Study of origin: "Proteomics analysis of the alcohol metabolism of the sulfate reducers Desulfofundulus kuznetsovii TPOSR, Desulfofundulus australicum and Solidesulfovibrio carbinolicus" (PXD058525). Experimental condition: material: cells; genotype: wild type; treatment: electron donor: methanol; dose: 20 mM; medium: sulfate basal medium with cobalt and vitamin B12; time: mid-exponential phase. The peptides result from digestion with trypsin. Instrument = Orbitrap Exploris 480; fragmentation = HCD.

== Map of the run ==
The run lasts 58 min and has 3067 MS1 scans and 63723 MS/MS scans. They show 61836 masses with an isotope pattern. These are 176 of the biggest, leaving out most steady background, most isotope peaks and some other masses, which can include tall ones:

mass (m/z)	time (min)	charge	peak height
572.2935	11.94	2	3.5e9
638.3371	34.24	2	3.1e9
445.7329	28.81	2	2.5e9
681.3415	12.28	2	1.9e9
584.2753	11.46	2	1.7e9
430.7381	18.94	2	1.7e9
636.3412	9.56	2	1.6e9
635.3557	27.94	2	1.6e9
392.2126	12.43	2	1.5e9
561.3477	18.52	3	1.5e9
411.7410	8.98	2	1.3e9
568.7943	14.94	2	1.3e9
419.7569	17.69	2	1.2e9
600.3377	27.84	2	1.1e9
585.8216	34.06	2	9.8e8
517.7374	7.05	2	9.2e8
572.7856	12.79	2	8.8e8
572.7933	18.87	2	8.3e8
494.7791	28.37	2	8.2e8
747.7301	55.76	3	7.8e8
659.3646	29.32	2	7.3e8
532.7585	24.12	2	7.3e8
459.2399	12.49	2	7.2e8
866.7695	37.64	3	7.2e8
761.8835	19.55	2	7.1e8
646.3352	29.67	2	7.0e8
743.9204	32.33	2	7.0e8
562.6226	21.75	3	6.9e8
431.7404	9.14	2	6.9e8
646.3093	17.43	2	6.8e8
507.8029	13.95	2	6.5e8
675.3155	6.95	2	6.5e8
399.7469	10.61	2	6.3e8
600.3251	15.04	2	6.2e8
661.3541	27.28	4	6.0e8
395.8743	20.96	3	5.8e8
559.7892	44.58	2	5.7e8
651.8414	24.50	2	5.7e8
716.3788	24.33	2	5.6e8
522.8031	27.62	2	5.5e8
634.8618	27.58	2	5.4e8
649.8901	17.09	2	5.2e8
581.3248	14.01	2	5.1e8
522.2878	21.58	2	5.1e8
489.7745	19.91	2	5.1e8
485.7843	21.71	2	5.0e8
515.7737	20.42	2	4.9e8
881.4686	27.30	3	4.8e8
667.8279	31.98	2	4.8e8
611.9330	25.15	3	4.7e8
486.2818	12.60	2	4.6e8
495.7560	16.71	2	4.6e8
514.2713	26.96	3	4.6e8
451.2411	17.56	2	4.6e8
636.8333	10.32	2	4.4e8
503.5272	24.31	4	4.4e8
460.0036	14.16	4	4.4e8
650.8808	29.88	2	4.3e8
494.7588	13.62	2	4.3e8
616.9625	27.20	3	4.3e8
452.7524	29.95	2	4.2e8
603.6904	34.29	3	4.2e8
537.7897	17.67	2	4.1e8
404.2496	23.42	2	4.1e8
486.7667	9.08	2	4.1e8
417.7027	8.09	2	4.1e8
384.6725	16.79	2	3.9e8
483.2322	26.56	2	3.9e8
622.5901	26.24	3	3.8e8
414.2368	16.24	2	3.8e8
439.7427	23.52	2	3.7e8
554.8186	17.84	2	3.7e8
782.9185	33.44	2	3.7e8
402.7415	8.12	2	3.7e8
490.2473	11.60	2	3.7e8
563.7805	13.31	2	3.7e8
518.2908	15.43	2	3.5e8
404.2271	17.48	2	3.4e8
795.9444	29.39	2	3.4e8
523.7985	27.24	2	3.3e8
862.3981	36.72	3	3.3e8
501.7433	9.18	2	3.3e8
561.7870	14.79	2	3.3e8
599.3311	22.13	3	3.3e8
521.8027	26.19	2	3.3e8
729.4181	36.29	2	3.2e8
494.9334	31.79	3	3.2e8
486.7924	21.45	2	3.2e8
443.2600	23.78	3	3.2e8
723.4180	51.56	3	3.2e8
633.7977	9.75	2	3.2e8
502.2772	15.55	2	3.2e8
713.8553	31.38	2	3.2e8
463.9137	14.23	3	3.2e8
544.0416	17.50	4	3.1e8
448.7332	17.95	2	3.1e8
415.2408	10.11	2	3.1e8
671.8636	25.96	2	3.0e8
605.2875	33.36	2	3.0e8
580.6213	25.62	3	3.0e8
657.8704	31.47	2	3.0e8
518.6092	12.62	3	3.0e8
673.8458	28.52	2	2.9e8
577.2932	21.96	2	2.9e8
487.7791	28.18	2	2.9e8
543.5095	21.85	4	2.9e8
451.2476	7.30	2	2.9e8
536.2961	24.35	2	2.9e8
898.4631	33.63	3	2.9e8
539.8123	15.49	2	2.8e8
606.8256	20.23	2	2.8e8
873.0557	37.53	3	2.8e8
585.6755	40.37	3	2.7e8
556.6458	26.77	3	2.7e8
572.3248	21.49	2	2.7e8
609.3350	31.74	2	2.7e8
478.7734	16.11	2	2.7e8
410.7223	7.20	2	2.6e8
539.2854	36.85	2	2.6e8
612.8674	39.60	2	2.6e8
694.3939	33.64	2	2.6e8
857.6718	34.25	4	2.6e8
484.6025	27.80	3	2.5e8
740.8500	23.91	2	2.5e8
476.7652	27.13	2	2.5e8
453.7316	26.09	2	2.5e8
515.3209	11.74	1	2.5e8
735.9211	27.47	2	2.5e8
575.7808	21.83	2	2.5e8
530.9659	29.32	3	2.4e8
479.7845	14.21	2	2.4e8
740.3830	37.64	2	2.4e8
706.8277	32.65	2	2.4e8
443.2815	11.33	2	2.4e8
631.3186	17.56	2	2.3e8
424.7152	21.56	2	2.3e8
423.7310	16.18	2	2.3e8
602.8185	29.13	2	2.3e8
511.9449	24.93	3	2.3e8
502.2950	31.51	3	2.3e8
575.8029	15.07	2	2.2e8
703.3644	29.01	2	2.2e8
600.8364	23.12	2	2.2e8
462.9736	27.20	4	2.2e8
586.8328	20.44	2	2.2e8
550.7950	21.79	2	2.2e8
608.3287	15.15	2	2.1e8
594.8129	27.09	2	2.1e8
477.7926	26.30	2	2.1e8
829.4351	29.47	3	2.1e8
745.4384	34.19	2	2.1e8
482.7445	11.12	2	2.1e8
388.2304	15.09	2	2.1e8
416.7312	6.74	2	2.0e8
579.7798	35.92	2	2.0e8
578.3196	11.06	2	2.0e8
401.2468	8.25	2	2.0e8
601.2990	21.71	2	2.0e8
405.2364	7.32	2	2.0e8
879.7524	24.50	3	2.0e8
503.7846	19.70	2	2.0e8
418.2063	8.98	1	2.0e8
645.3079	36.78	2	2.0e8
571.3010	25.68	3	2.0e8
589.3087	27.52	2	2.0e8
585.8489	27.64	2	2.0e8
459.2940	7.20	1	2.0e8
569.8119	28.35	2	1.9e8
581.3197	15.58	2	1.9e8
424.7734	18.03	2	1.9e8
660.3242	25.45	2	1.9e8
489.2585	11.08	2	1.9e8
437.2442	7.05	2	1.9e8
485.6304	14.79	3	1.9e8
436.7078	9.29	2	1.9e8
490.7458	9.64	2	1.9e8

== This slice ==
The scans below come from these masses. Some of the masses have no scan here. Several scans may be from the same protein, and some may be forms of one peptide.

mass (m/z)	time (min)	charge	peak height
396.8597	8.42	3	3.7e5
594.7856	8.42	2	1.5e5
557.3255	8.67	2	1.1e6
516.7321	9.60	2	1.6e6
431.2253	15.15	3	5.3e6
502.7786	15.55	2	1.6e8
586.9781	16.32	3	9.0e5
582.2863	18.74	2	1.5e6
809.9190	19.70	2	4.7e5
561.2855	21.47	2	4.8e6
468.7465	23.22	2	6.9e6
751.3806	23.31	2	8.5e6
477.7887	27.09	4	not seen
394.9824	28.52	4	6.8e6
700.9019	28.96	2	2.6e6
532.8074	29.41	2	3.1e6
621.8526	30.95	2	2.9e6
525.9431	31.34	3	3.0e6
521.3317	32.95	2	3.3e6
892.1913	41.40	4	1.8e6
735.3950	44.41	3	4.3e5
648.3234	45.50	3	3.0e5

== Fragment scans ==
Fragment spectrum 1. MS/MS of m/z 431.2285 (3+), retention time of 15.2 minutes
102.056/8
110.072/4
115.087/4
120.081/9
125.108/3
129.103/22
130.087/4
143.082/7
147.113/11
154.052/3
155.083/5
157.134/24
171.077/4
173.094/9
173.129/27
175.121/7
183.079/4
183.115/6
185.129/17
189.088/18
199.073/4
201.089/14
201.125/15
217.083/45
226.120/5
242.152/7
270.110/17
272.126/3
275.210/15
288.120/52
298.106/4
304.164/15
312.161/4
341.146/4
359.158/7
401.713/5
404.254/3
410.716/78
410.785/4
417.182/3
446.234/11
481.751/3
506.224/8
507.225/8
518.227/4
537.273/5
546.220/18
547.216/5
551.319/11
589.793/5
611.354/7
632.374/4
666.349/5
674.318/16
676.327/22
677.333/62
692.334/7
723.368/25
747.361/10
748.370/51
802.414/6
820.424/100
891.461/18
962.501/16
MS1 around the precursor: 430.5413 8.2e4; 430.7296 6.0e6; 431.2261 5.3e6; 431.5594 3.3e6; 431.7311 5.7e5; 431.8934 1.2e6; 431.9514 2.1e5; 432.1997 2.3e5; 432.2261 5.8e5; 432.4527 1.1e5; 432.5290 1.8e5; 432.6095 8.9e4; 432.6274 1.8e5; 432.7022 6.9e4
Ion assignments: 147.113 [y1], 275.210 [y2], 404.254 [y3], 551.319 [y4], 666.349 [y5], 723.368 [y6], 820.424 [y7], 410.716 [y7(2+)], 891.461 [y8], 446.234 [y8(2+)], 962.501 [y9], 481.751 [y9(2+)], 589.793 [y11(2+)], 201.125 [b2], 129.103 [y1-18], 130.087 [y1-17], 802.414 [y7-18], 401.713 [y7-18(2+)], 537.273 [y10-18(2+)], 183.115 [b2-18], 312.161 [b3-18], 173.129 [a2], 115.087 [internal-AA-28], 143.082 [internal-AA], 155.083 [internal-PG], 173.094 [internal-EA-28], 183.079 [internal-EA-18], 189.088 [internal-SE-28], 199.073 [internal-SE-18], 201.089 [internal-EA], 217.083 [internal-SE], 226.120 [internal-APG], 270.110 [internal-PGD], 272.126 [internal-EAA], 288.120 [internal-SEA], 341.146 [internal-APGD], 359.158 [internal-SEAA], 417.182 [internal-PGDF], 546.220 [internal-PGDFE], 674.318 [internal-PGDFEK], 102.056 [E immonium], 120.081 [F immonium]
Best match: LSEAAPGDFEKK (confidence 90%)

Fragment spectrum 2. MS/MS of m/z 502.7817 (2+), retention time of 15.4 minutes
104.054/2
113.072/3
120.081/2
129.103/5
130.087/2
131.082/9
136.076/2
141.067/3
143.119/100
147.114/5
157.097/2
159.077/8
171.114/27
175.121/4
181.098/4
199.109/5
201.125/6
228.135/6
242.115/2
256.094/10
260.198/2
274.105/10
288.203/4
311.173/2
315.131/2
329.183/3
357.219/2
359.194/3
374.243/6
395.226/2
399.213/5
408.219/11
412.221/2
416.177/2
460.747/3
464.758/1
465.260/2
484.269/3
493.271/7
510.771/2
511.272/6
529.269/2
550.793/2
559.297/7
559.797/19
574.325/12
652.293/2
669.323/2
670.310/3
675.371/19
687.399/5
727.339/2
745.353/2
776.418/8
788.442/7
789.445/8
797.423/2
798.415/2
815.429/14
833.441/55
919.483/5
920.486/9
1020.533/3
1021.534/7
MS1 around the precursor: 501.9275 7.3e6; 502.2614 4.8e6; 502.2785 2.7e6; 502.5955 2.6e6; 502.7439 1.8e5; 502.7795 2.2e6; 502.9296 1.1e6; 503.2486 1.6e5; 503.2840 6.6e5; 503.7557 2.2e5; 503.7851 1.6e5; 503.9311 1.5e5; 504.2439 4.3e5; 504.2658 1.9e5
Ion assignments: no ion series assigned
Best match: unassigned
Several fragments fit a peptide of similar m/z: GIGTTAENLK, charge 2, m/z 502.28; its peaks: 147.114 [y1], 171.114 [b2], 228.135 [b3], 260.198 [y2], 329.183 [b4], 374.243 [y3], 675.371 [y6], 776.418 [y7], 833.441 [y8]

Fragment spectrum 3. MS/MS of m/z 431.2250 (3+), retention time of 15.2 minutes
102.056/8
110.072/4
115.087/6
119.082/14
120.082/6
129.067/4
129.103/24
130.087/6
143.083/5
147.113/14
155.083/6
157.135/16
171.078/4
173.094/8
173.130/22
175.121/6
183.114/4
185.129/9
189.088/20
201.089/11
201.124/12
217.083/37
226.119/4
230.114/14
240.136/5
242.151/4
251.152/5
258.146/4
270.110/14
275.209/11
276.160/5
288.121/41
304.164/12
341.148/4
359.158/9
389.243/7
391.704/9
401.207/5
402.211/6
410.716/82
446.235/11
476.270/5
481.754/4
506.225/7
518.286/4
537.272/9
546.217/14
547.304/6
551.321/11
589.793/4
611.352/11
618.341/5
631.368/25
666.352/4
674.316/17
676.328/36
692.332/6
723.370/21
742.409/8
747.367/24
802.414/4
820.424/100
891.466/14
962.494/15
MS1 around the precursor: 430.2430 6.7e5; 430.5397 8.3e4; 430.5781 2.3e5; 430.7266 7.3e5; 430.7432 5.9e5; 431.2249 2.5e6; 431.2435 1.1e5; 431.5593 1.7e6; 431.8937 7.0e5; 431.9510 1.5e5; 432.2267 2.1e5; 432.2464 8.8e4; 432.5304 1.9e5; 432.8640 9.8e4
Same precursor as scan 1 and at about the same time. Shared peaks include scan 1's y6, y7, y7(2+), y8, y8(2+), y9, y9(2+) and y11(2+).
Ion assignments: 147.113 [y1], 275.209 [y2], 551.321 [y4], 666.352 [y5], 723.370 [y6], 820.424 [y7], 410.716 [y7(2+)], 891.466 [y8], 446.235 [y8(2+)], 962.494 [y9], 481.754 [y9(2+)], 589.793 [y11(2+)], 201.124 [b2], 401.207 [b4], 129.103 [y1-18], 130.087 [y1-17], 802.414 [y7-18], 537.272 [y10-18(2+)], 183.114 [b2-18], 173.130 [a2], 115.087 [internal-AA-28], 143.083 [internal-AA], 155.083 [internal-PG], 173.094 [internal-EA-28], 189.088 [internal-SE-28], 201.089 [internal-EA], 217.083 [internal-SE], 226.119 [internal-APG], 240.136 [internal-AAP], 258.146 [internal-EK], 270.110 [internal-PGD], 288.121 [internal-SEA], 341.148 [internal-APGD], 359.158 [internal-SEAA], 674.316 [internal-PGDFEK], 102.056 [E immonium], 120.082 [F immonium]
Best match: LSEAAPGDFEKK (confidence 99%)
Likely co-fragmented peptide: IAGLSDER, charge 2, m/z 430.73; its peaks: 175.121 [y1], 185.129 [b2], 242.151 [b3], 304.164 [y2], 506.225 [y4], 676.328 [y6], 747.367 [y7]

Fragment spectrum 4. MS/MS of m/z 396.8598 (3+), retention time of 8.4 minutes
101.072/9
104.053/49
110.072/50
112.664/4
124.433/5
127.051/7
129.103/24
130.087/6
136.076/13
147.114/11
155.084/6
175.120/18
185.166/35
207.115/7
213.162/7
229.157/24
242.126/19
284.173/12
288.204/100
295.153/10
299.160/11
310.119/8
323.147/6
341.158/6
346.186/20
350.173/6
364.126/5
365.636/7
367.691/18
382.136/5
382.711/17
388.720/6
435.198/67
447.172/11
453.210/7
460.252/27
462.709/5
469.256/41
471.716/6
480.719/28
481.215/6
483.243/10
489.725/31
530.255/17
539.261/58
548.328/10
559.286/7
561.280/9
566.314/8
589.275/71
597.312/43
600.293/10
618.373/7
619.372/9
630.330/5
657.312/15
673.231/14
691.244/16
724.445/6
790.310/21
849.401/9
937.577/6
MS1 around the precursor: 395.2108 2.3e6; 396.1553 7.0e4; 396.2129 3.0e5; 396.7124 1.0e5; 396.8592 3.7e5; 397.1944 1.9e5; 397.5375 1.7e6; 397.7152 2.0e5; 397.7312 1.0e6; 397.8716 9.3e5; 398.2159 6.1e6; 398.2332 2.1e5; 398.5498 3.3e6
Ion assignments: 147.114 [y1], 284.173 [y2], 469.256 [y5], 600.293 [y6], 657.312 [y7], 435.198 [b3], 589.275 [b5], 129.103 [y1-18], 130.087 [y1-17], 561.280 [a5], 323.147 [internal-GGAH], 104.053 [M immonium], 110.072 [H immonium], 136.076 [Y immonium]
Best match: RYDPGMGGAHK (confidence 99%)

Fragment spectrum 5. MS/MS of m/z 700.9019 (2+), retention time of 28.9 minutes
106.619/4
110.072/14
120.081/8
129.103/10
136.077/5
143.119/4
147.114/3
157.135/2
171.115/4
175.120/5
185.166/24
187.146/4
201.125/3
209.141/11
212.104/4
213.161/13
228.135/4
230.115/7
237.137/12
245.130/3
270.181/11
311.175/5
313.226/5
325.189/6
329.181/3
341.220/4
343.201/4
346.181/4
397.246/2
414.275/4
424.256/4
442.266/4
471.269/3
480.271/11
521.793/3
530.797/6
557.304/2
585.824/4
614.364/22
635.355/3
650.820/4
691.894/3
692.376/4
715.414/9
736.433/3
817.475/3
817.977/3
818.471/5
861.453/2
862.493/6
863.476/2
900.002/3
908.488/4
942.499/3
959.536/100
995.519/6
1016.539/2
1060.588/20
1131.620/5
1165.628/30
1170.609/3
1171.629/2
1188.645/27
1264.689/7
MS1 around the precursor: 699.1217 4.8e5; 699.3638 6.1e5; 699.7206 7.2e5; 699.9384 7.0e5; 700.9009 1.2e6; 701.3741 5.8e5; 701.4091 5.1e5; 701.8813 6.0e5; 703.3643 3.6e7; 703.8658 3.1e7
Ion assignments: 175.120 [y1], 614.364 [y6], 715.414 [y7], 959.536 [y9], 480.271 [y9(2+)], 1060.588 [y10], 530.797 [y10(2+)], 1131.620 [y11], 1188.645 [y12], 213.161 [b2], 270.181 [b3], 341.220 [b4], 442.266 [b5], 942.499 [y9-17], 471.269 [y9-18(2+)], 521.793 [y10-18(2+)], 557.304 [y11-18(2+)], 1171.629 [y12-17], 585.824 [y12-18(2+)], 635.355 [y13-18(2+)], 424.256 [b5-18], 185.166 [a2], 313.226 [a4], 414.275 [a5], 691.894 [precursor-18(2+)], 143.119 [internal-GL-28], 171.115 [internal-GL], 212.104 [internal-GAT-18], 228.135 [internal-VGA], 230.115 [internal-GAT], 245.130 [internal-PF], 329.181 [internal-VGAT], 343.201 [internal-ATGL], 346.181 [internal-TPF], 120.081 [F immonium]
Best match: LVGATPFTPATGLR (confidence 99%)
Likely co-fragmented peptide: HVGLSGDVVYTVR, charge 2, m/z 701.38; its peaks: 237.137 [b2], 908.488 [y8], 995.519 [y9], 1165.628 [y11], 1264.689 [y12]

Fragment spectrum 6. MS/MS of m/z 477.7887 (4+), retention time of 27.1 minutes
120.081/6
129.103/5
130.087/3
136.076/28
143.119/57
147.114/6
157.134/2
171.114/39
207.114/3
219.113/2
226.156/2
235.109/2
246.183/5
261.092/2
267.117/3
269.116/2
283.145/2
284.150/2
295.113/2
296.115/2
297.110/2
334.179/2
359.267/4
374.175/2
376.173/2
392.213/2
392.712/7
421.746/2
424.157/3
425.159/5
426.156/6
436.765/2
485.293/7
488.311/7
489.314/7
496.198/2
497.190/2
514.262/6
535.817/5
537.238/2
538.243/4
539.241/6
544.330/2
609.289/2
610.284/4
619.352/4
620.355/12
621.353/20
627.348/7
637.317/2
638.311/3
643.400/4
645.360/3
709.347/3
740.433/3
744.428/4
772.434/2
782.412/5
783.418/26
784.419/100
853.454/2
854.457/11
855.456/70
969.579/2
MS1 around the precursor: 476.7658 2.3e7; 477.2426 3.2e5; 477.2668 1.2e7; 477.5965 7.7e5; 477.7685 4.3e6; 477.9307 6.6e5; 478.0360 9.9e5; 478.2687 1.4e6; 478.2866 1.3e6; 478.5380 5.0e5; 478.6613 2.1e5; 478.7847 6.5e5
Ion assignments: no ion series assigned
Best match: no reliable match
Several fragments fit a peptide of similar m/z: VAYMELVK, charge 2, m/z 476.77; its peaks: 147.114 [y1], 171.114 [b2], 246.183 [y2], 334.179 [b3], 359.267 [y3], 488.311 [y4], 619.352 [y5], 782.412 [y6], 853.454 [y7]

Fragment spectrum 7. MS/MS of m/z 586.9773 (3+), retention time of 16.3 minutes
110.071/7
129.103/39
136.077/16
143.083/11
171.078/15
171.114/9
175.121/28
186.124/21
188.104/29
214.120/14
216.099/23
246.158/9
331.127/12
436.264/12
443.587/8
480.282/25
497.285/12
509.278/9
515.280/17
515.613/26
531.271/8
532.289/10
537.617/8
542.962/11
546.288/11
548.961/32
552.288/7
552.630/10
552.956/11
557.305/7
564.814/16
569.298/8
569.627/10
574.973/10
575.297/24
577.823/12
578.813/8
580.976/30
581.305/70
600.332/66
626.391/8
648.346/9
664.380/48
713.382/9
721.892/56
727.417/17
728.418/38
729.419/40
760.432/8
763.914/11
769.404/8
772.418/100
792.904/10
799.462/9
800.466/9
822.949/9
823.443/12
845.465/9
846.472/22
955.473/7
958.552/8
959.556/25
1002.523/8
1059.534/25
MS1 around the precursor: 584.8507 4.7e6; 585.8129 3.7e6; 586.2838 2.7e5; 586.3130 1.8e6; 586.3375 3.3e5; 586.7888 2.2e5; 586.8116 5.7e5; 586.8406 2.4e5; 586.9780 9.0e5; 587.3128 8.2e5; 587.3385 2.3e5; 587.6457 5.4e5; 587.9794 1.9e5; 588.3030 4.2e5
Ion assignments: 175.121 [y1], 436.264 [y7(2+)], 564.814 [y9(2+)], 600.332 [y10(2+)], 664.380 [y11(2+)], 721.892 [y12(2+)], 772.418 [y13(2+)], 515.280 [y13(3+)], 822.949 [y14(2+)], 548.961 [y14(3+)], 216.099 [b2], 792.904 [b14(2+)], 713.382 [y12-17(2+)], 763.914 [y13-17(2+)], 648.346 [b12-18(2+)], 188.104 [a2], 580.976 [precursor-18(3+)], 581.305 [precursor-17(3+)], 515.613 [y13(3+) iso1], 823.443 [y14(2+) iso1]
Best match: NTTDKAQELQALRDR (confidence 99%)

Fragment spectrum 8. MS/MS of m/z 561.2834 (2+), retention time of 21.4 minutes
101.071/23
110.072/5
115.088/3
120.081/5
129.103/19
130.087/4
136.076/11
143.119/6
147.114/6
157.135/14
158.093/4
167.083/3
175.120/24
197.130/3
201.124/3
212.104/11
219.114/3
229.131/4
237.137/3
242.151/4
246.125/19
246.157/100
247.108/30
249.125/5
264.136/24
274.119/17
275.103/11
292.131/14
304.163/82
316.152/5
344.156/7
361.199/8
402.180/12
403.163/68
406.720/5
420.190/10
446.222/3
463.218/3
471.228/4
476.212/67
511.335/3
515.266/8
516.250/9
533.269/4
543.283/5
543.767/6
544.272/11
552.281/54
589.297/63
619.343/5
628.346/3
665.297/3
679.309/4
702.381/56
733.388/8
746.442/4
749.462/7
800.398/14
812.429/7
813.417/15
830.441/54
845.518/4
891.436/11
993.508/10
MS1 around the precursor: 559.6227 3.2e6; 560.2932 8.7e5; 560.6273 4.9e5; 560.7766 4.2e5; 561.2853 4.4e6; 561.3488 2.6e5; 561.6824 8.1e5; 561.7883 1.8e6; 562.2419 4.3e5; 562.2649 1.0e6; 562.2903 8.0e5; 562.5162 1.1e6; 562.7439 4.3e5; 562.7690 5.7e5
Ion assignments: 175.120 [y1], 304.163 [y2], 476.212 [y4], 589.297 [y5], 702.381 [y6], 830.441 [y7], 993.508 [y8], 292.131 [b2], 420.190 [b3], 533.269 [b4], 158.093 [y1-17], 812.429 [y7-18], 813.417 [y7-17], 406.720 [y7-18(2+)], 274.119 [b2-18], 275.103 [b2-17], 402.180 [b3-18], 403.163 [b3-17], 515.266 [b4-18], 516.250 [b4-17], 628.346 [b5-18], 800.398 [b7-18], 101.071 [a1], 264.136 [a2], 552.281 [precursor-18(2+)], 242.151 [internal-QL], 136.076 [Y immonium]
Best match: QYQLIGDER (confidence 99%)

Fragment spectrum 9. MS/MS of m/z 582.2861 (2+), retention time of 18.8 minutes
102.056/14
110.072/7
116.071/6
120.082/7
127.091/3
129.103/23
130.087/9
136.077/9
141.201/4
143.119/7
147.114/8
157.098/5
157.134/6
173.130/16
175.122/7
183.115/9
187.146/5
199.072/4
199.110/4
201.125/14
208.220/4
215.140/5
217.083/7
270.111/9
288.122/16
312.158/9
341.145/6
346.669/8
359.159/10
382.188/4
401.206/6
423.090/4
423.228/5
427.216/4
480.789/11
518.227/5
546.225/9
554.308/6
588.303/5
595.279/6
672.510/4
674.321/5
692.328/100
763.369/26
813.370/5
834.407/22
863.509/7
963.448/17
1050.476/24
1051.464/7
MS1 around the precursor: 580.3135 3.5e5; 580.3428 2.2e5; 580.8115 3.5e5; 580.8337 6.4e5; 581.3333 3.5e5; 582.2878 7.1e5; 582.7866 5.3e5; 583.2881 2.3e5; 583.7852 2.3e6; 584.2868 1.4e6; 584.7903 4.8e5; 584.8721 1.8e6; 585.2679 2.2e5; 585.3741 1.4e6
Against scan 3, the neutral mass is about 128.10 Da lighter. Recurring here: that scan's b2, b4 and y1. Shifted by that mass, divided by the ion's charge: that scan's y4 to 423.228 (y3 here), y6 to 595.279 (y5 here), y7 to 692.328 (y6 here), y7(2+) to 346.669 (y6(2+) here), y8 to 763.369 (y7 here).
Ion assignments: 147.114 [y1], 423.228 [y3], 595.279 [y5], 692.328 [y6], 346.669 [y6(2+)], 763.369 [y7], 382.188 [y7(2+)], 834.407 [y8], 963.448 [y9], 1050.476 [y10], 201.125 [b2], 401.206 [b4], 129.103 [y1-18], 130.087 [y1-17], 674.321 [y6-18], 183.115 [b2-18], 312.158 [b3-18], 173.130 [a2], 199.072 [internal-SE-18], 217.083 [internal-SE], 270.111 [internal-PGD], 288.122 [internal-SEA], 359.159 [internal-SEAA], 546.225 [internal-PGDFE], 102.056 [E immonium], 120.082 [F immonium]
Best match: LSEAAPGDFEK (confidence 99%)

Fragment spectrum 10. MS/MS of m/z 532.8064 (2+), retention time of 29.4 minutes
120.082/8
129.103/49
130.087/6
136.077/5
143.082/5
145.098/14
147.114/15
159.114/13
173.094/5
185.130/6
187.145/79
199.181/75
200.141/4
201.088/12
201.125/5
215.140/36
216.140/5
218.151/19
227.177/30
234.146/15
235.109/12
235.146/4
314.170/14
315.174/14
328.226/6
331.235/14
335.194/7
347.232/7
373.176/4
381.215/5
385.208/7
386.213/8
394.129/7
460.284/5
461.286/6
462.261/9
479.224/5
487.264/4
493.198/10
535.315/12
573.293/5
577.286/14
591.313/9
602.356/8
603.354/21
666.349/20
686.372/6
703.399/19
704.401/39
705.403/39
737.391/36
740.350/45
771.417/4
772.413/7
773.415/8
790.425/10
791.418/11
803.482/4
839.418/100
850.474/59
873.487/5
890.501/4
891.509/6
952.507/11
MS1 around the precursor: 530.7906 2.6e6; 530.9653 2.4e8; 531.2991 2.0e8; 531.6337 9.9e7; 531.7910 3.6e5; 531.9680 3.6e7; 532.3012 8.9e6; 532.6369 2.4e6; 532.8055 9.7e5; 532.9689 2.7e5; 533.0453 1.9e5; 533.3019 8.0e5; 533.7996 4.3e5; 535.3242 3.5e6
Ion assignments: 147.114 [y1], 234.146 [y2], 335.194 [y3], 535.315 [y5], 666.349 [y6], 737.391 [y7], 850.474 [y8], 215.140 [b2], 328.226 [b3], 129.103 [y1-18], 130.087 [y1-17], 187.145 [a2]
Best match: TLLAMSLTSK (confidence 99%)

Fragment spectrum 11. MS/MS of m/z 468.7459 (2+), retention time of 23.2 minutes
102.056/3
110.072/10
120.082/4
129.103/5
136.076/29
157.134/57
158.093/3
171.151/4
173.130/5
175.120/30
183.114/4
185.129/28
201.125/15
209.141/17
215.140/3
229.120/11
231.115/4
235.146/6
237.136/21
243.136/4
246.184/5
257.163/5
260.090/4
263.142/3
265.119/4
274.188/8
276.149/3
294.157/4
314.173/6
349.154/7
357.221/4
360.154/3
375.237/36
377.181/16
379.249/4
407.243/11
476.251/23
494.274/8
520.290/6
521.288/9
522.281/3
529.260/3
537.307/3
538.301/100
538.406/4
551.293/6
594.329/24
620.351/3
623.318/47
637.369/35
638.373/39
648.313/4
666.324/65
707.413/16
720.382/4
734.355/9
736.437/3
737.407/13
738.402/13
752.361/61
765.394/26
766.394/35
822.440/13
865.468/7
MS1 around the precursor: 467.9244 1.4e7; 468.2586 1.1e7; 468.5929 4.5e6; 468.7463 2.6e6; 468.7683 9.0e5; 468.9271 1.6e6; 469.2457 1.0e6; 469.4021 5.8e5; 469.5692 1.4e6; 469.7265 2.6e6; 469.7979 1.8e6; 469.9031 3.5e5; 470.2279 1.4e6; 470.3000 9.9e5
Ion assignments: 175.120 [y1], 377.181 [y3], 476.251 [y4], 623.318 [y5], 752.361 [y6], 185.129 [b2], 314.173 [b3], 158.093 [y1-17], 360.154 [y3-17], 734.355 [y6-18], 157.134 [a2], 102.056 [E immonium], 120.082 [F immonium]
Best match: ALEFVSDR (confidence 85%)
Likely co-fragmented peptide: HVGLSGDVVYTVR, charge 3, m/z 467.92; its peaks: 237.136 [b2], 274.188 [y2], 294.157 [b3], 375.237 [y3], 407.243 [b4], 494.274 [b5], 538.301 [y4], 551.293 [b6], 637.369 [y5], 666.324 [b7], 736.437 [y6], 765.394 [b8]

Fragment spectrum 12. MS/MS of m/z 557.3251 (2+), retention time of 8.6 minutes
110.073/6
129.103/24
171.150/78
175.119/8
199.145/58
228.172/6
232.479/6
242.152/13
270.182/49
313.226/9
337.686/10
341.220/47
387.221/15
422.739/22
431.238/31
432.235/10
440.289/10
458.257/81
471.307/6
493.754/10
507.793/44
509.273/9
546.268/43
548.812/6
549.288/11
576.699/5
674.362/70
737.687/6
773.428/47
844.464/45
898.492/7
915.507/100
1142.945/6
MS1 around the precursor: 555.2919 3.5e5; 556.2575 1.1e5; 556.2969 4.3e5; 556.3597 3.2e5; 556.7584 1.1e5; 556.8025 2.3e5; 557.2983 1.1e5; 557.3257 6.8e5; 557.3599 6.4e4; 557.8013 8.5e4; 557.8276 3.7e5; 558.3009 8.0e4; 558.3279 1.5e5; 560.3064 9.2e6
Ion assignments: 175.119 [y1], 431.238 [y4], 546.268 [y5], 674.362 [y6], 337.686 [y6(2+)], 773.428 [y7], 387.221 [y7(2+)], 844.464 [y8], 422.739 [y8(2+)], 915.507 [y9], 458.257 [y9(2+)], 507.793 [y10(2+)], 199.145 [b2], 270.182 [b3], 341.220 [b4], 440.289 [b5], 898.492 [y9-17], 171.150 [a2], 313.226 [a4], 548.812 [precursor-17(2+)], 228.172 [internal-VK], 242.152 [internal-VAA]
Best match: VVAAVKDQAGR (confidence 99%)

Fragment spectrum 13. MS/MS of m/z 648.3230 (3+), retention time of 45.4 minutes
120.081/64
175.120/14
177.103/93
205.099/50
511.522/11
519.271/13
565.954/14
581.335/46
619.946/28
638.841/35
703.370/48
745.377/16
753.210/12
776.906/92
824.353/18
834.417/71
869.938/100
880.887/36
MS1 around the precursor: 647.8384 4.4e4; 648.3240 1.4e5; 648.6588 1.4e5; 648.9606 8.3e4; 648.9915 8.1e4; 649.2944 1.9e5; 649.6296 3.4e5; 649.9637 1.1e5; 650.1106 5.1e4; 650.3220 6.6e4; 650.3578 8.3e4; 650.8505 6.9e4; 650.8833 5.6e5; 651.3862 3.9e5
Ion assignments: 175.120 [y1], 581.335 [y10(2+)], 638.841 [y11(2+)], 703.370 [y12(2+)], 776.906 [y13(2+)], 834.417 [y14(2+)], 869.938 [y15(2+)], 205.099 [b2], 177.103 [a2], 120.081 [F immonium]
Best match: GFADFEDFLGTLNANRR (confidence 90%)

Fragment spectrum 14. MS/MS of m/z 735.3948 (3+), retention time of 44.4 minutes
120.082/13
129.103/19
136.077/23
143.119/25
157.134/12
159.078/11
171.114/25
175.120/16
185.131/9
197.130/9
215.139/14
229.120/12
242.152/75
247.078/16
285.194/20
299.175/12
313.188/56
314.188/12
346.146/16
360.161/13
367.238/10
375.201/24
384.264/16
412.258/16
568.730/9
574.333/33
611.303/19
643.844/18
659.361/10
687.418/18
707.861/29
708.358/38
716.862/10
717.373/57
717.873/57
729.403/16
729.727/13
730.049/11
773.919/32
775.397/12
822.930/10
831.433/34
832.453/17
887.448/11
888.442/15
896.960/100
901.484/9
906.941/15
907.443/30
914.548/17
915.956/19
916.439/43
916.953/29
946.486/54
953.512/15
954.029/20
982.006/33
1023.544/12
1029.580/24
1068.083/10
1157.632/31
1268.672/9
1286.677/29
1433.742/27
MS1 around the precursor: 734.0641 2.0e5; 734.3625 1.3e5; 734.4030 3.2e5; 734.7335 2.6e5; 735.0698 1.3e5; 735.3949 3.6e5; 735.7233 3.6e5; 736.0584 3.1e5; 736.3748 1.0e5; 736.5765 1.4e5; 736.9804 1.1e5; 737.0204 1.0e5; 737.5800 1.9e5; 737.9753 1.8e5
Ion assignments: 175.120 [y1], 375.201 [y3], 574.333 [y5], 687.418 [y6], 914.548 [y8], 1029.580 [y9], 1157.632 [y10], 1286.677 [y11], 643.844 [y11(2+)], 1433.742 [y12], 717.373 [y12(2+)], 773.919 [y13(2+)], 831.433 [y14(2+)], 896.960 [y15(2+)], 946.486 [y16(2+)], 982.006 [y17(2+)], 242.152 [b3], 313.188 [b4], 412.258 [b5], 1268.672 [y11-18], 888.442 [y15-17(2+)], 285.194 [a4], 384.264 [a5], 143.119 [internal-GL-28], 157.134 [internal-LA-28], 171.114 [internal-GL], 185.131 [internal-LA], 229.120 [internal-DI], 247.078 [internal-MD], 346.146 [internal-VMD], 360.161 [internal-MDI], 120.082 [F immonium], 717.873 [y12(2+) iso1]
Best match: AGLAVMDIFEQDNLLAKAER (confidence 90%)

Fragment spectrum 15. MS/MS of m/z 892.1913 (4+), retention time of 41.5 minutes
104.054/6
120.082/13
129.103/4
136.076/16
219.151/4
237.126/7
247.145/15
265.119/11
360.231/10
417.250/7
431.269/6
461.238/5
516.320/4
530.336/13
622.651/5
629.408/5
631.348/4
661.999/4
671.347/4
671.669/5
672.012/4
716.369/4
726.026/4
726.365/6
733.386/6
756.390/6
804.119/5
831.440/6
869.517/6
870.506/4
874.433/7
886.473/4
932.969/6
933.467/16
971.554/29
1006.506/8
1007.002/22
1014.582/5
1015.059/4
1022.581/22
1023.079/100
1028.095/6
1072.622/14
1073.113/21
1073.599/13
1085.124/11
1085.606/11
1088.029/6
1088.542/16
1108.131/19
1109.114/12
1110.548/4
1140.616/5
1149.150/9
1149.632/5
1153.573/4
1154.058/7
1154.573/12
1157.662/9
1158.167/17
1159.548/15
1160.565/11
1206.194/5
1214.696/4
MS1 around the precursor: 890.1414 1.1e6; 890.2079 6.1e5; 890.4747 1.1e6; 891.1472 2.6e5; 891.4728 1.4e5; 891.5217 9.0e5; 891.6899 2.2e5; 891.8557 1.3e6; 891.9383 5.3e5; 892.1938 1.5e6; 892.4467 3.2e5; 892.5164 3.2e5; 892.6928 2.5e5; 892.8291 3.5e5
Ion assignments: no ion series assigned
Best match: not identified

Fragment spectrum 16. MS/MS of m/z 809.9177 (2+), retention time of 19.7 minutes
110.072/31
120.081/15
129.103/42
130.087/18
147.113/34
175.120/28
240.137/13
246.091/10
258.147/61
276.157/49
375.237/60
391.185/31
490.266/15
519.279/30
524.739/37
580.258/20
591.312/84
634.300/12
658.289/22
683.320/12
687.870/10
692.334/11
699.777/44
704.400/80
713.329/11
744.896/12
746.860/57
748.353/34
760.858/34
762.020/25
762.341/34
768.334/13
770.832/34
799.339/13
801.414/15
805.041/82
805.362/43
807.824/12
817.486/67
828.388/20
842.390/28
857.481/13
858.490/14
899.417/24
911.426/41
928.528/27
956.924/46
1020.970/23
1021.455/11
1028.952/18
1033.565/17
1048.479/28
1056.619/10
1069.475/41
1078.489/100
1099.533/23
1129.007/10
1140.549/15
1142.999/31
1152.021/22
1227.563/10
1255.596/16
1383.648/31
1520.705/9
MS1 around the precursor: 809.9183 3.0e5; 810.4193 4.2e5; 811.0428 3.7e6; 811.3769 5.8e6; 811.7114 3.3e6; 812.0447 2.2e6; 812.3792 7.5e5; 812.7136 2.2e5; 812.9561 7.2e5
Ion assignments: 175.120 [y1], 857.481 [y7], 928.528 [y8], 1056.619 [y9], 246.091 [b2], 762.341 [b7], 801.414 [precursor-17(2+)], 858.490 [y7 iso1]
Best match: MNTTDKAQELQALR (confidence 75%)

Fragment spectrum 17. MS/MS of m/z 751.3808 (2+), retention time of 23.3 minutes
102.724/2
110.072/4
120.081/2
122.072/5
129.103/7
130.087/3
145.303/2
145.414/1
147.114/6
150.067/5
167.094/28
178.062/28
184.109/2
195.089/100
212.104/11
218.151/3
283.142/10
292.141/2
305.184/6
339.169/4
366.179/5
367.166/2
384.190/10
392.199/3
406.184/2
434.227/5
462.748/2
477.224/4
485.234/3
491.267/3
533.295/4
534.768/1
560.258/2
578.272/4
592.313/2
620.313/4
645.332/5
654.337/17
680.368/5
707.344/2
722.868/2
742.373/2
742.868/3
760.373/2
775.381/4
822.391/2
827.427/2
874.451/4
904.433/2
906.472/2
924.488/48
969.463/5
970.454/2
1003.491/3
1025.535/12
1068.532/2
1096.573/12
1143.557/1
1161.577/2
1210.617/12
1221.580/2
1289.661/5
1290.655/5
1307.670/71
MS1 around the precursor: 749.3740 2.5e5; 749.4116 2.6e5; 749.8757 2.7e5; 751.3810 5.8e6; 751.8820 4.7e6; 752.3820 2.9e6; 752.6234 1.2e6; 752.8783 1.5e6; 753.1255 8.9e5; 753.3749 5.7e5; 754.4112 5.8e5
Ion assignments: 147.114 [y1], 218.151 [y2], 305.184 [y3], 434.227 [y4], 533.295 [y5], 680.368 [y6], 827.427 [y7], 924.488 [y8], 462.748 [y8(2+)], 1025.535 [y9], 1096.573 [y10], 1210.617 [y11], 1307.670 [y12], 654.337 [y12(2+)], 722.868 [y13(2+)], 195.089 [b2], 292.141 [b3], 406.184 [b4], 477.224 [b5], 578.272 [b6], 822.391 [b8], 969.463 [b9], 485.234 [b9(2+)], 1068.532 [b10], 534.768 [b10(2+)], 129.103 [y1-18], 130.087 [y1-17], 906.472 [y8-18], 1289.661 [y12-18], 645.332 [y12-18(2+)], 560.258 [b6-18], 167.094 [a2], 742.373 [precursor-18(2+)], 742.868 [precursor-17(2+)], 184.109 [internal-PN-28], 212.104 [internal-PN], 283.142 [internal-PNA], 384.190 [internal-PNAT], 392.199 [internal-PFF], 491.267 [internal-PFFV], 620.313 [internal-PFFVE], 707.344 [internal-PFFVES], 110.072 [H immonium], 120.081 [F immonium], 1290.655 [y12-18 iso1]
Best match: GHPNATPFFVESAK (confidence 99%)

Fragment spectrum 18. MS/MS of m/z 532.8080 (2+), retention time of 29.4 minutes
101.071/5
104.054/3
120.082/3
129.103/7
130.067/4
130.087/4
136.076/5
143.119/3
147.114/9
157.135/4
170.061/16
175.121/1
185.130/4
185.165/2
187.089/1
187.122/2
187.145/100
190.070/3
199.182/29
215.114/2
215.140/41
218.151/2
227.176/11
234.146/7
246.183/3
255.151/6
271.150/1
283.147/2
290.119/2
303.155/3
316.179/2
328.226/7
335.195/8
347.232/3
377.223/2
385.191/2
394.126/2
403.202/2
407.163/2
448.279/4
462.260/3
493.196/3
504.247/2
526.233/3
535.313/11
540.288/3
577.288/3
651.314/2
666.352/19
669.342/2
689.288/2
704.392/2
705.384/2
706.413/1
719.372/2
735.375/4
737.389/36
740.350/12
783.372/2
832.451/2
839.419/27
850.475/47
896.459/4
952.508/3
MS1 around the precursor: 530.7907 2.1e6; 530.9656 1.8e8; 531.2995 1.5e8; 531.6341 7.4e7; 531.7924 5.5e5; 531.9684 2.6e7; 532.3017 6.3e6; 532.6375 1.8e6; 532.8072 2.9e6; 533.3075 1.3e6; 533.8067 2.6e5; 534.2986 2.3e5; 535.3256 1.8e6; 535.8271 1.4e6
Same precursor as scan 10 and at about the same time. Shared peaks include scan 10's b3, y1, y2, y3, y5, y6, y7 and y8.
Ion assignments: 147.114 [y1], 234.146 [y2], 335.195 [y3], 448.279 [y4], 535.313 [y5], 666.352 [y6], 737.389 [y7], 850.475 [y8], 215.140 [b2], 328.226 [b3], 129.103 [y1-18], 130.087 [y1-17], 187.145 [a2], 157.135 [internal-LA-28], 185.130 [internal-LA], 199.182 [internal-LL-28], 227.176 [internal-LL], 290.119 [internal-AMS], 403.202 [internal-LAMS], 104.054 [M immonium]
Best match: TLLAMSLTSK (confidence 99%)

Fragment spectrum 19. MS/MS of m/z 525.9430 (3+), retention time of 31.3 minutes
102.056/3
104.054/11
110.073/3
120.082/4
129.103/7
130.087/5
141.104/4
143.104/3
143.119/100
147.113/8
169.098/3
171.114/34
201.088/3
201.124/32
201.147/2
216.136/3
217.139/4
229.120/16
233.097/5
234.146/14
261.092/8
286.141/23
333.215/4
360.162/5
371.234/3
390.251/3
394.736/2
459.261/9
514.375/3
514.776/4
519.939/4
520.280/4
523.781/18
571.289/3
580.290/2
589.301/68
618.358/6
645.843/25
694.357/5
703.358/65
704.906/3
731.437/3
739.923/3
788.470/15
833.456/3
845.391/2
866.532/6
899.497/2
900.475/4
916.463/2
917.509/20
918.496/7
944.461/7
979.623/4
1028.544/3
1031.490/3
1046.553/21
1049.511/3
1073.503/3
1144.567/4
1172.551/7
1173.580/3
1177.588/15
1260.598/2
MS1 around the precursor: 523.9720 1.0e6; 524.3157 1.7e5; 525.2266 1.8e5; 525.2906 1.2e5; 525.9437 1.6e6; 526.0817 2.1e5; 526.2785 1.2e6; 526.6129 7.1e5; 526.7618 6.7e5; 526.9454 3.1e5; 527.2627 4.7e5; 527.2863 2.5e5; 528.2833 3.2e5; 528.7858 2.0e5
Ion assignments: 147.113 [y1], 234.146 [y2], 333.215 [y3], 618.358 [y5], 788.470 [y7], 394.736 [y7(2+)], 917.509 [y8], 459.261 [y8(2+)], 1046.553 [y9], 523.781 [y9(2+)], 1177.588 [y10], 589.301 [y10(2+)], 645.843 [y11(2+)], 703.358 [y12(2+)], 171.114 [b2], 286.141 [b3], 129.103 [y1-18], 130.087 [y1-17], 216.136 [y2-18], 899.497 [y8-18], 900.475 [y8-17], 1028.544 [y9-18], 514.776 [y9-18(2+)], 580.290 [y10-18(2+)], 694.357 [y12-18(2+)], 143.119 [a2], 519.939 [precursor-18(3+)], 201.124 [internal-LD-28], 229.120 [internal-LD], 233.097 [internal-ME-28], 261.092 [internal-ME], 360.162 [internal-DIM], 102.056 [E immonium], 104.054 [M immonium]
Best match: GLDIMEEGIREVSK (confidence 99%)

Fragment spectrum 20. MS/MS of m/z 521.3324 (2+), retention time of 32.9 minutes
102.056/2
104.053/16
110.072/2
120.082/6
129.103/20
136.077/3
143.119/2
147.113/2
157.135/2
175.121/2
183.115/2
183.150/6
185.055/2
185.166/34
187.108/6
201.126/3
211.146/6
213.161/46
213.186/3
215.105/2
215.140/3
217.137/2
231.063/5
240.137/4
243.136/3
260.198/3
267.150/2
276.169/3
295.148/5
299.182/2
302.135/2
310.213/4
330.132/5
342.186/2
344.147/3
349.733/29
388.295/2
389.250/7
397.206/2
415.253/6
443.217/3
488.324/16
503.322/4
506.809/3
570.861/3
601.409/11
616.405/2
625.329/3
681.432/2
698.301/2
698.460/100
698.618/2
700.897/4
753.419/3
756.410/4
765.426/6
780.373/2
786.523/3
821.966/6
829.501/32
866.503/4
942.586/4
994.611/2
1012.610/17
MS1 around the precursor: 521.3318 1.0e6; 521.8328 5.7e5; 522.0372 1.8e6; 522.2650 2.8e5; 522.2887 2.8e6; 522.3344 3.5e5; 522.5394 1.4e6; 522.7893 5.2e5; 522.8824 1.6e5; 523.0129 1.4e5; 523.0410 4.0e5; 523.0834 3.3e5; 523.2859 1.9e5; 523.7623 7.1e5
Ion assignments: 175.121 [y1], 276.169 [y2], 389.250 [y3], 488.324 [y4], 601.409 [y5], 698.460 [y6], 349.733 [y6(2+)], 829.501 [y7], 415.253 [y7(2+)], 942.586 [y8], 213.161 [b2], 681.432 [y6-17], 185.166 [a2], 183.150 [internal-PL-28], 211.146 [internal-PL], 215.140 [internal-IT], 310.213 [internal-PLV], 342.186 [internal-LMP], 104.053 [M immonium]
Best match: VLMPLVITR (confidence 99%)
Likely co-fragmented peptide: IDDVLEMEKPEGLIDKLK, charge 4, m/z 522.04; its peaks: 147.113 [y1], 260.198 [y2], 344.147 [b3], 388.295 [y3], 443.217 [b4], 503.322 [y4], 616.405 [y5], 1012.610 [y9]

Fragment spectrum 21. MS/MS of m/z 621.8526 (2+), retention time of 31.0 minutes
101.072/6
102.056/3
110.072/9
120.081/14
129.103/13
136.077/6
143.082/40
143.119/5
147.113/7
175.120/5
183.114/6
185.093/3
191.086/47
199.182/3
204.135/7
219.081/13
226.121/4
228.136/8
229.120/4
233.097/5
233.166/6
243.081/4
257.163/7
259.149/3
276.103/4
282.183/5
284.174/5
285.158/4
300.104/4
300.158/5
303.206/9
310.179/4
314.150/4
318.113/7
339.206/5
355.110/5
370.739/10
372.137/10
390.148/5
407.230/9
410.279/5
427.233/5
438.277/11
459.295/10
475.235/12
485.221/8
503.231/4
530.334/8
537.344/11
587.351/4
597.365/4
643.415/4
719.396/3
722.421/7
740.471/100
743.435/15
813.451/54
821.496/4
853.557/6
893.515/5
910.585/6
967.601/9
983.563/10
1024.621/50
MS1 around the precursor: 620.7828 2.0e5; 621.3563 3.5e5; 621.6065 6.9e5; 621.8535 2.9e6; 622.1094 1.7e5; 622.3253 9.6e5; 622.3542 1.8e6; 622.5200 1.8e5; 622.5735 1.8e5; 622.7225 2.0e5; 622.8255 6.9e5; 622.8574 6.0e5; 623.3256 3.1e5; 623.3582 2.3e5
Ion assignments: 147.113 [y1], 204.135 [y2], 303.206 [y3], 459.295 [y5], 530.334 [y6], 643.415 [y7], 740.471 [y8], 370.739 [y8(2+)], 853.557 [y9], 910.585 [y10], 967.601 [y11], 1024.621 [y12], 219.081 [b2], 276.103 [b3], 390.148 [b5], 503.231 [b6], 129.103 [y1-18], 372.137 [b5-18], 485.221 [b6-18], 191.086 [a2], 475.235 [a6], 228.136 [internal-GGL], 282.183 [internal-PLA], 285.158 [internal-GGGL], 339.206 [internal-PLAG], 438.277 [internal-PLAGV], 537.344 [internal-PLAGVV]
Best match: SMGGGLPLAGVVGK (confidence 99%)
Likely co-fragmented peptide: EMGLPEELAVR, charge 2, m/z 622.33; its peaks: 175.120 [y1], 318.113 [b3], 587.351 [y5], 813.451 [y7], 983.563 [y9]

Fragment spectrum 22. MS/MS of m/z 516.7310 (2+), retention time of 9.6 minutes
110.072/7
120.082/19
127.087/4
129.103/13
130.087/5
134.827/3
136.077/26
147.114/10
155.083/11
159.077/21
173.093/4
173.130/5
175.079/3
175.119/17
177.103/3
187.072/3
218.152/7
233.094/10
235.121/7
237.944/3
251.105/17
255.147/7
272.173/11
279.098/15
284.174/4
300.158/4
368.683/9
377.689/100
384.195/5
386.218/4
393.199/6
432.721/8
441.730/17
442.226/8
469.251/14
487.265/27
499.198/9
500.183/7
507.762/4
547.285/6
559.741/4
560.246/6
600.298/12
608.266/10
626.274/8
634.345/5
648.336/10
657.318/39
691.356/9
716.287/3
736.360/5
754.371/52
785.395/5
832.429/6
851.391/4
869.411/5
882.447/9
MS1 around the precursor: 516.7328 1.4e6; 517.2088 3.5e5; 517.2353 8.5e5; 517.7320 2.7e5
Relative to scan 4, the neutral mass is about 156.11 Da lighter. Recurring here: scan 4's y1, y2, y5, y6 and y7.
Ion assignments: 147.114 [y1], 284.174 [y2], 469.251 [y5], 600.298 [y6], 657.318 [y7], 754.371 [y8], 377.689 [y8(2+)], 279.098 [b2], 129.103 [y1-18], 130.087 [y1-17], 851.391 [y9-18], 251.105 [a2], 127.087 [internal-PG-28], 155.083 [internal-PG], 110.072 [H immonium], 136.077 [Y immonium]
Best match: YDPGMGGAHK (confidence 90%)

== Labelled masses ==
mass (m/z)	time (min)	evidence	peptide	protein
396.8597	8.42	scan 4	RYDPGMGGAHK	GNAT family N-acetyltransferase (A0A4P6HPU4)
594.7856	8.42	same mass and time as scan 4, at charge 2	RYDPGMGGAHK	GNAT family N-acetyltransferase (A0A4P6HPU4)
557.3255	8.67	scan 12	VVAAVKDQAGR	gabT
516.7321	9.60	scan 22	YDPGMGGAHK	GNAT family N-acetyltransferase (A0A4P6HPU4)
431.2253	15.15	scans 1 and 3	LSEAAPGDFEKK	gabT
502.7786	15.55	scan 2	unknown	-
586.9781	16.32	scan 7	NTTDKAQELQALRDR	gabT
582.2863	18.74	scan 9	LSEAAPGDFEK	gabT
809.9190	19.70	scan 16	MNTTDKAQELQALR (uncertain)	gabT, if the peptide is right
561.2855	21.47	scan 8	QYQLIGDER	gabT
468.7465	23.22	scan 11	ALEFVSDR	gabT
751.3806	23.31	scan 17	GHPNATPFFVESAK	gabT
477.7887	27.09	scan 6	unknown	-
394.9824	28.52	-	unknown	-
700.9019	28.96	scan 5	LVGATPFTPATGLR	GNAT family N-acetyltransferase (A0A4P6HPU4)
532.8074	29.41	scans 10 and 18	TLLAMSLTSK	gabT
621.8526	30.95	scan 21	SMGGGLPLAGVVGK	gabT
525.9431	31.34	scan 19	GLDIMEEGIREVSK	gabT
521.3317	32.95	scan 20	VLMPLVITR	gabT
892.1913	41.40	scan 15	unknown	-
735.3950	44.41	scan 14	AGLAVMDIFEQDNLLAKAER	gabT
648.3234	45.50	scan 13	GFADFEDFLGTLNANRR	GNAT family N-acetyltransferase (A0A4P6HPU4)

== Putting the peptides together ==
- Scans 1, 3, 7, 8, 9, 10, 11, 12, 14, 17, 18, 19, 20 and 21: 12 peptides of 4-aminobutyrate--2-oxoglutarate transaminase (gabT, A0A4V0YQW3, Solidesulfovibrio carbinolicus). These scans cover residues 2-16, 21-34, 65-75, 96-107, 145-154, 280-293, 318-337, 352-360, 367-374, 410-418 and 424-437 of its 441 residues. Scan 16 may belong here too.
- Scans 4, 5, 13 and 22: 4 peptides of GNAT family N-acetyltransferase (C3Y92_16340, A0A4P6HPU4, Solidesulfovibrio carbinolicus). These scans cover residues 106-119, 183-199 and 327-337 of its 389 residues.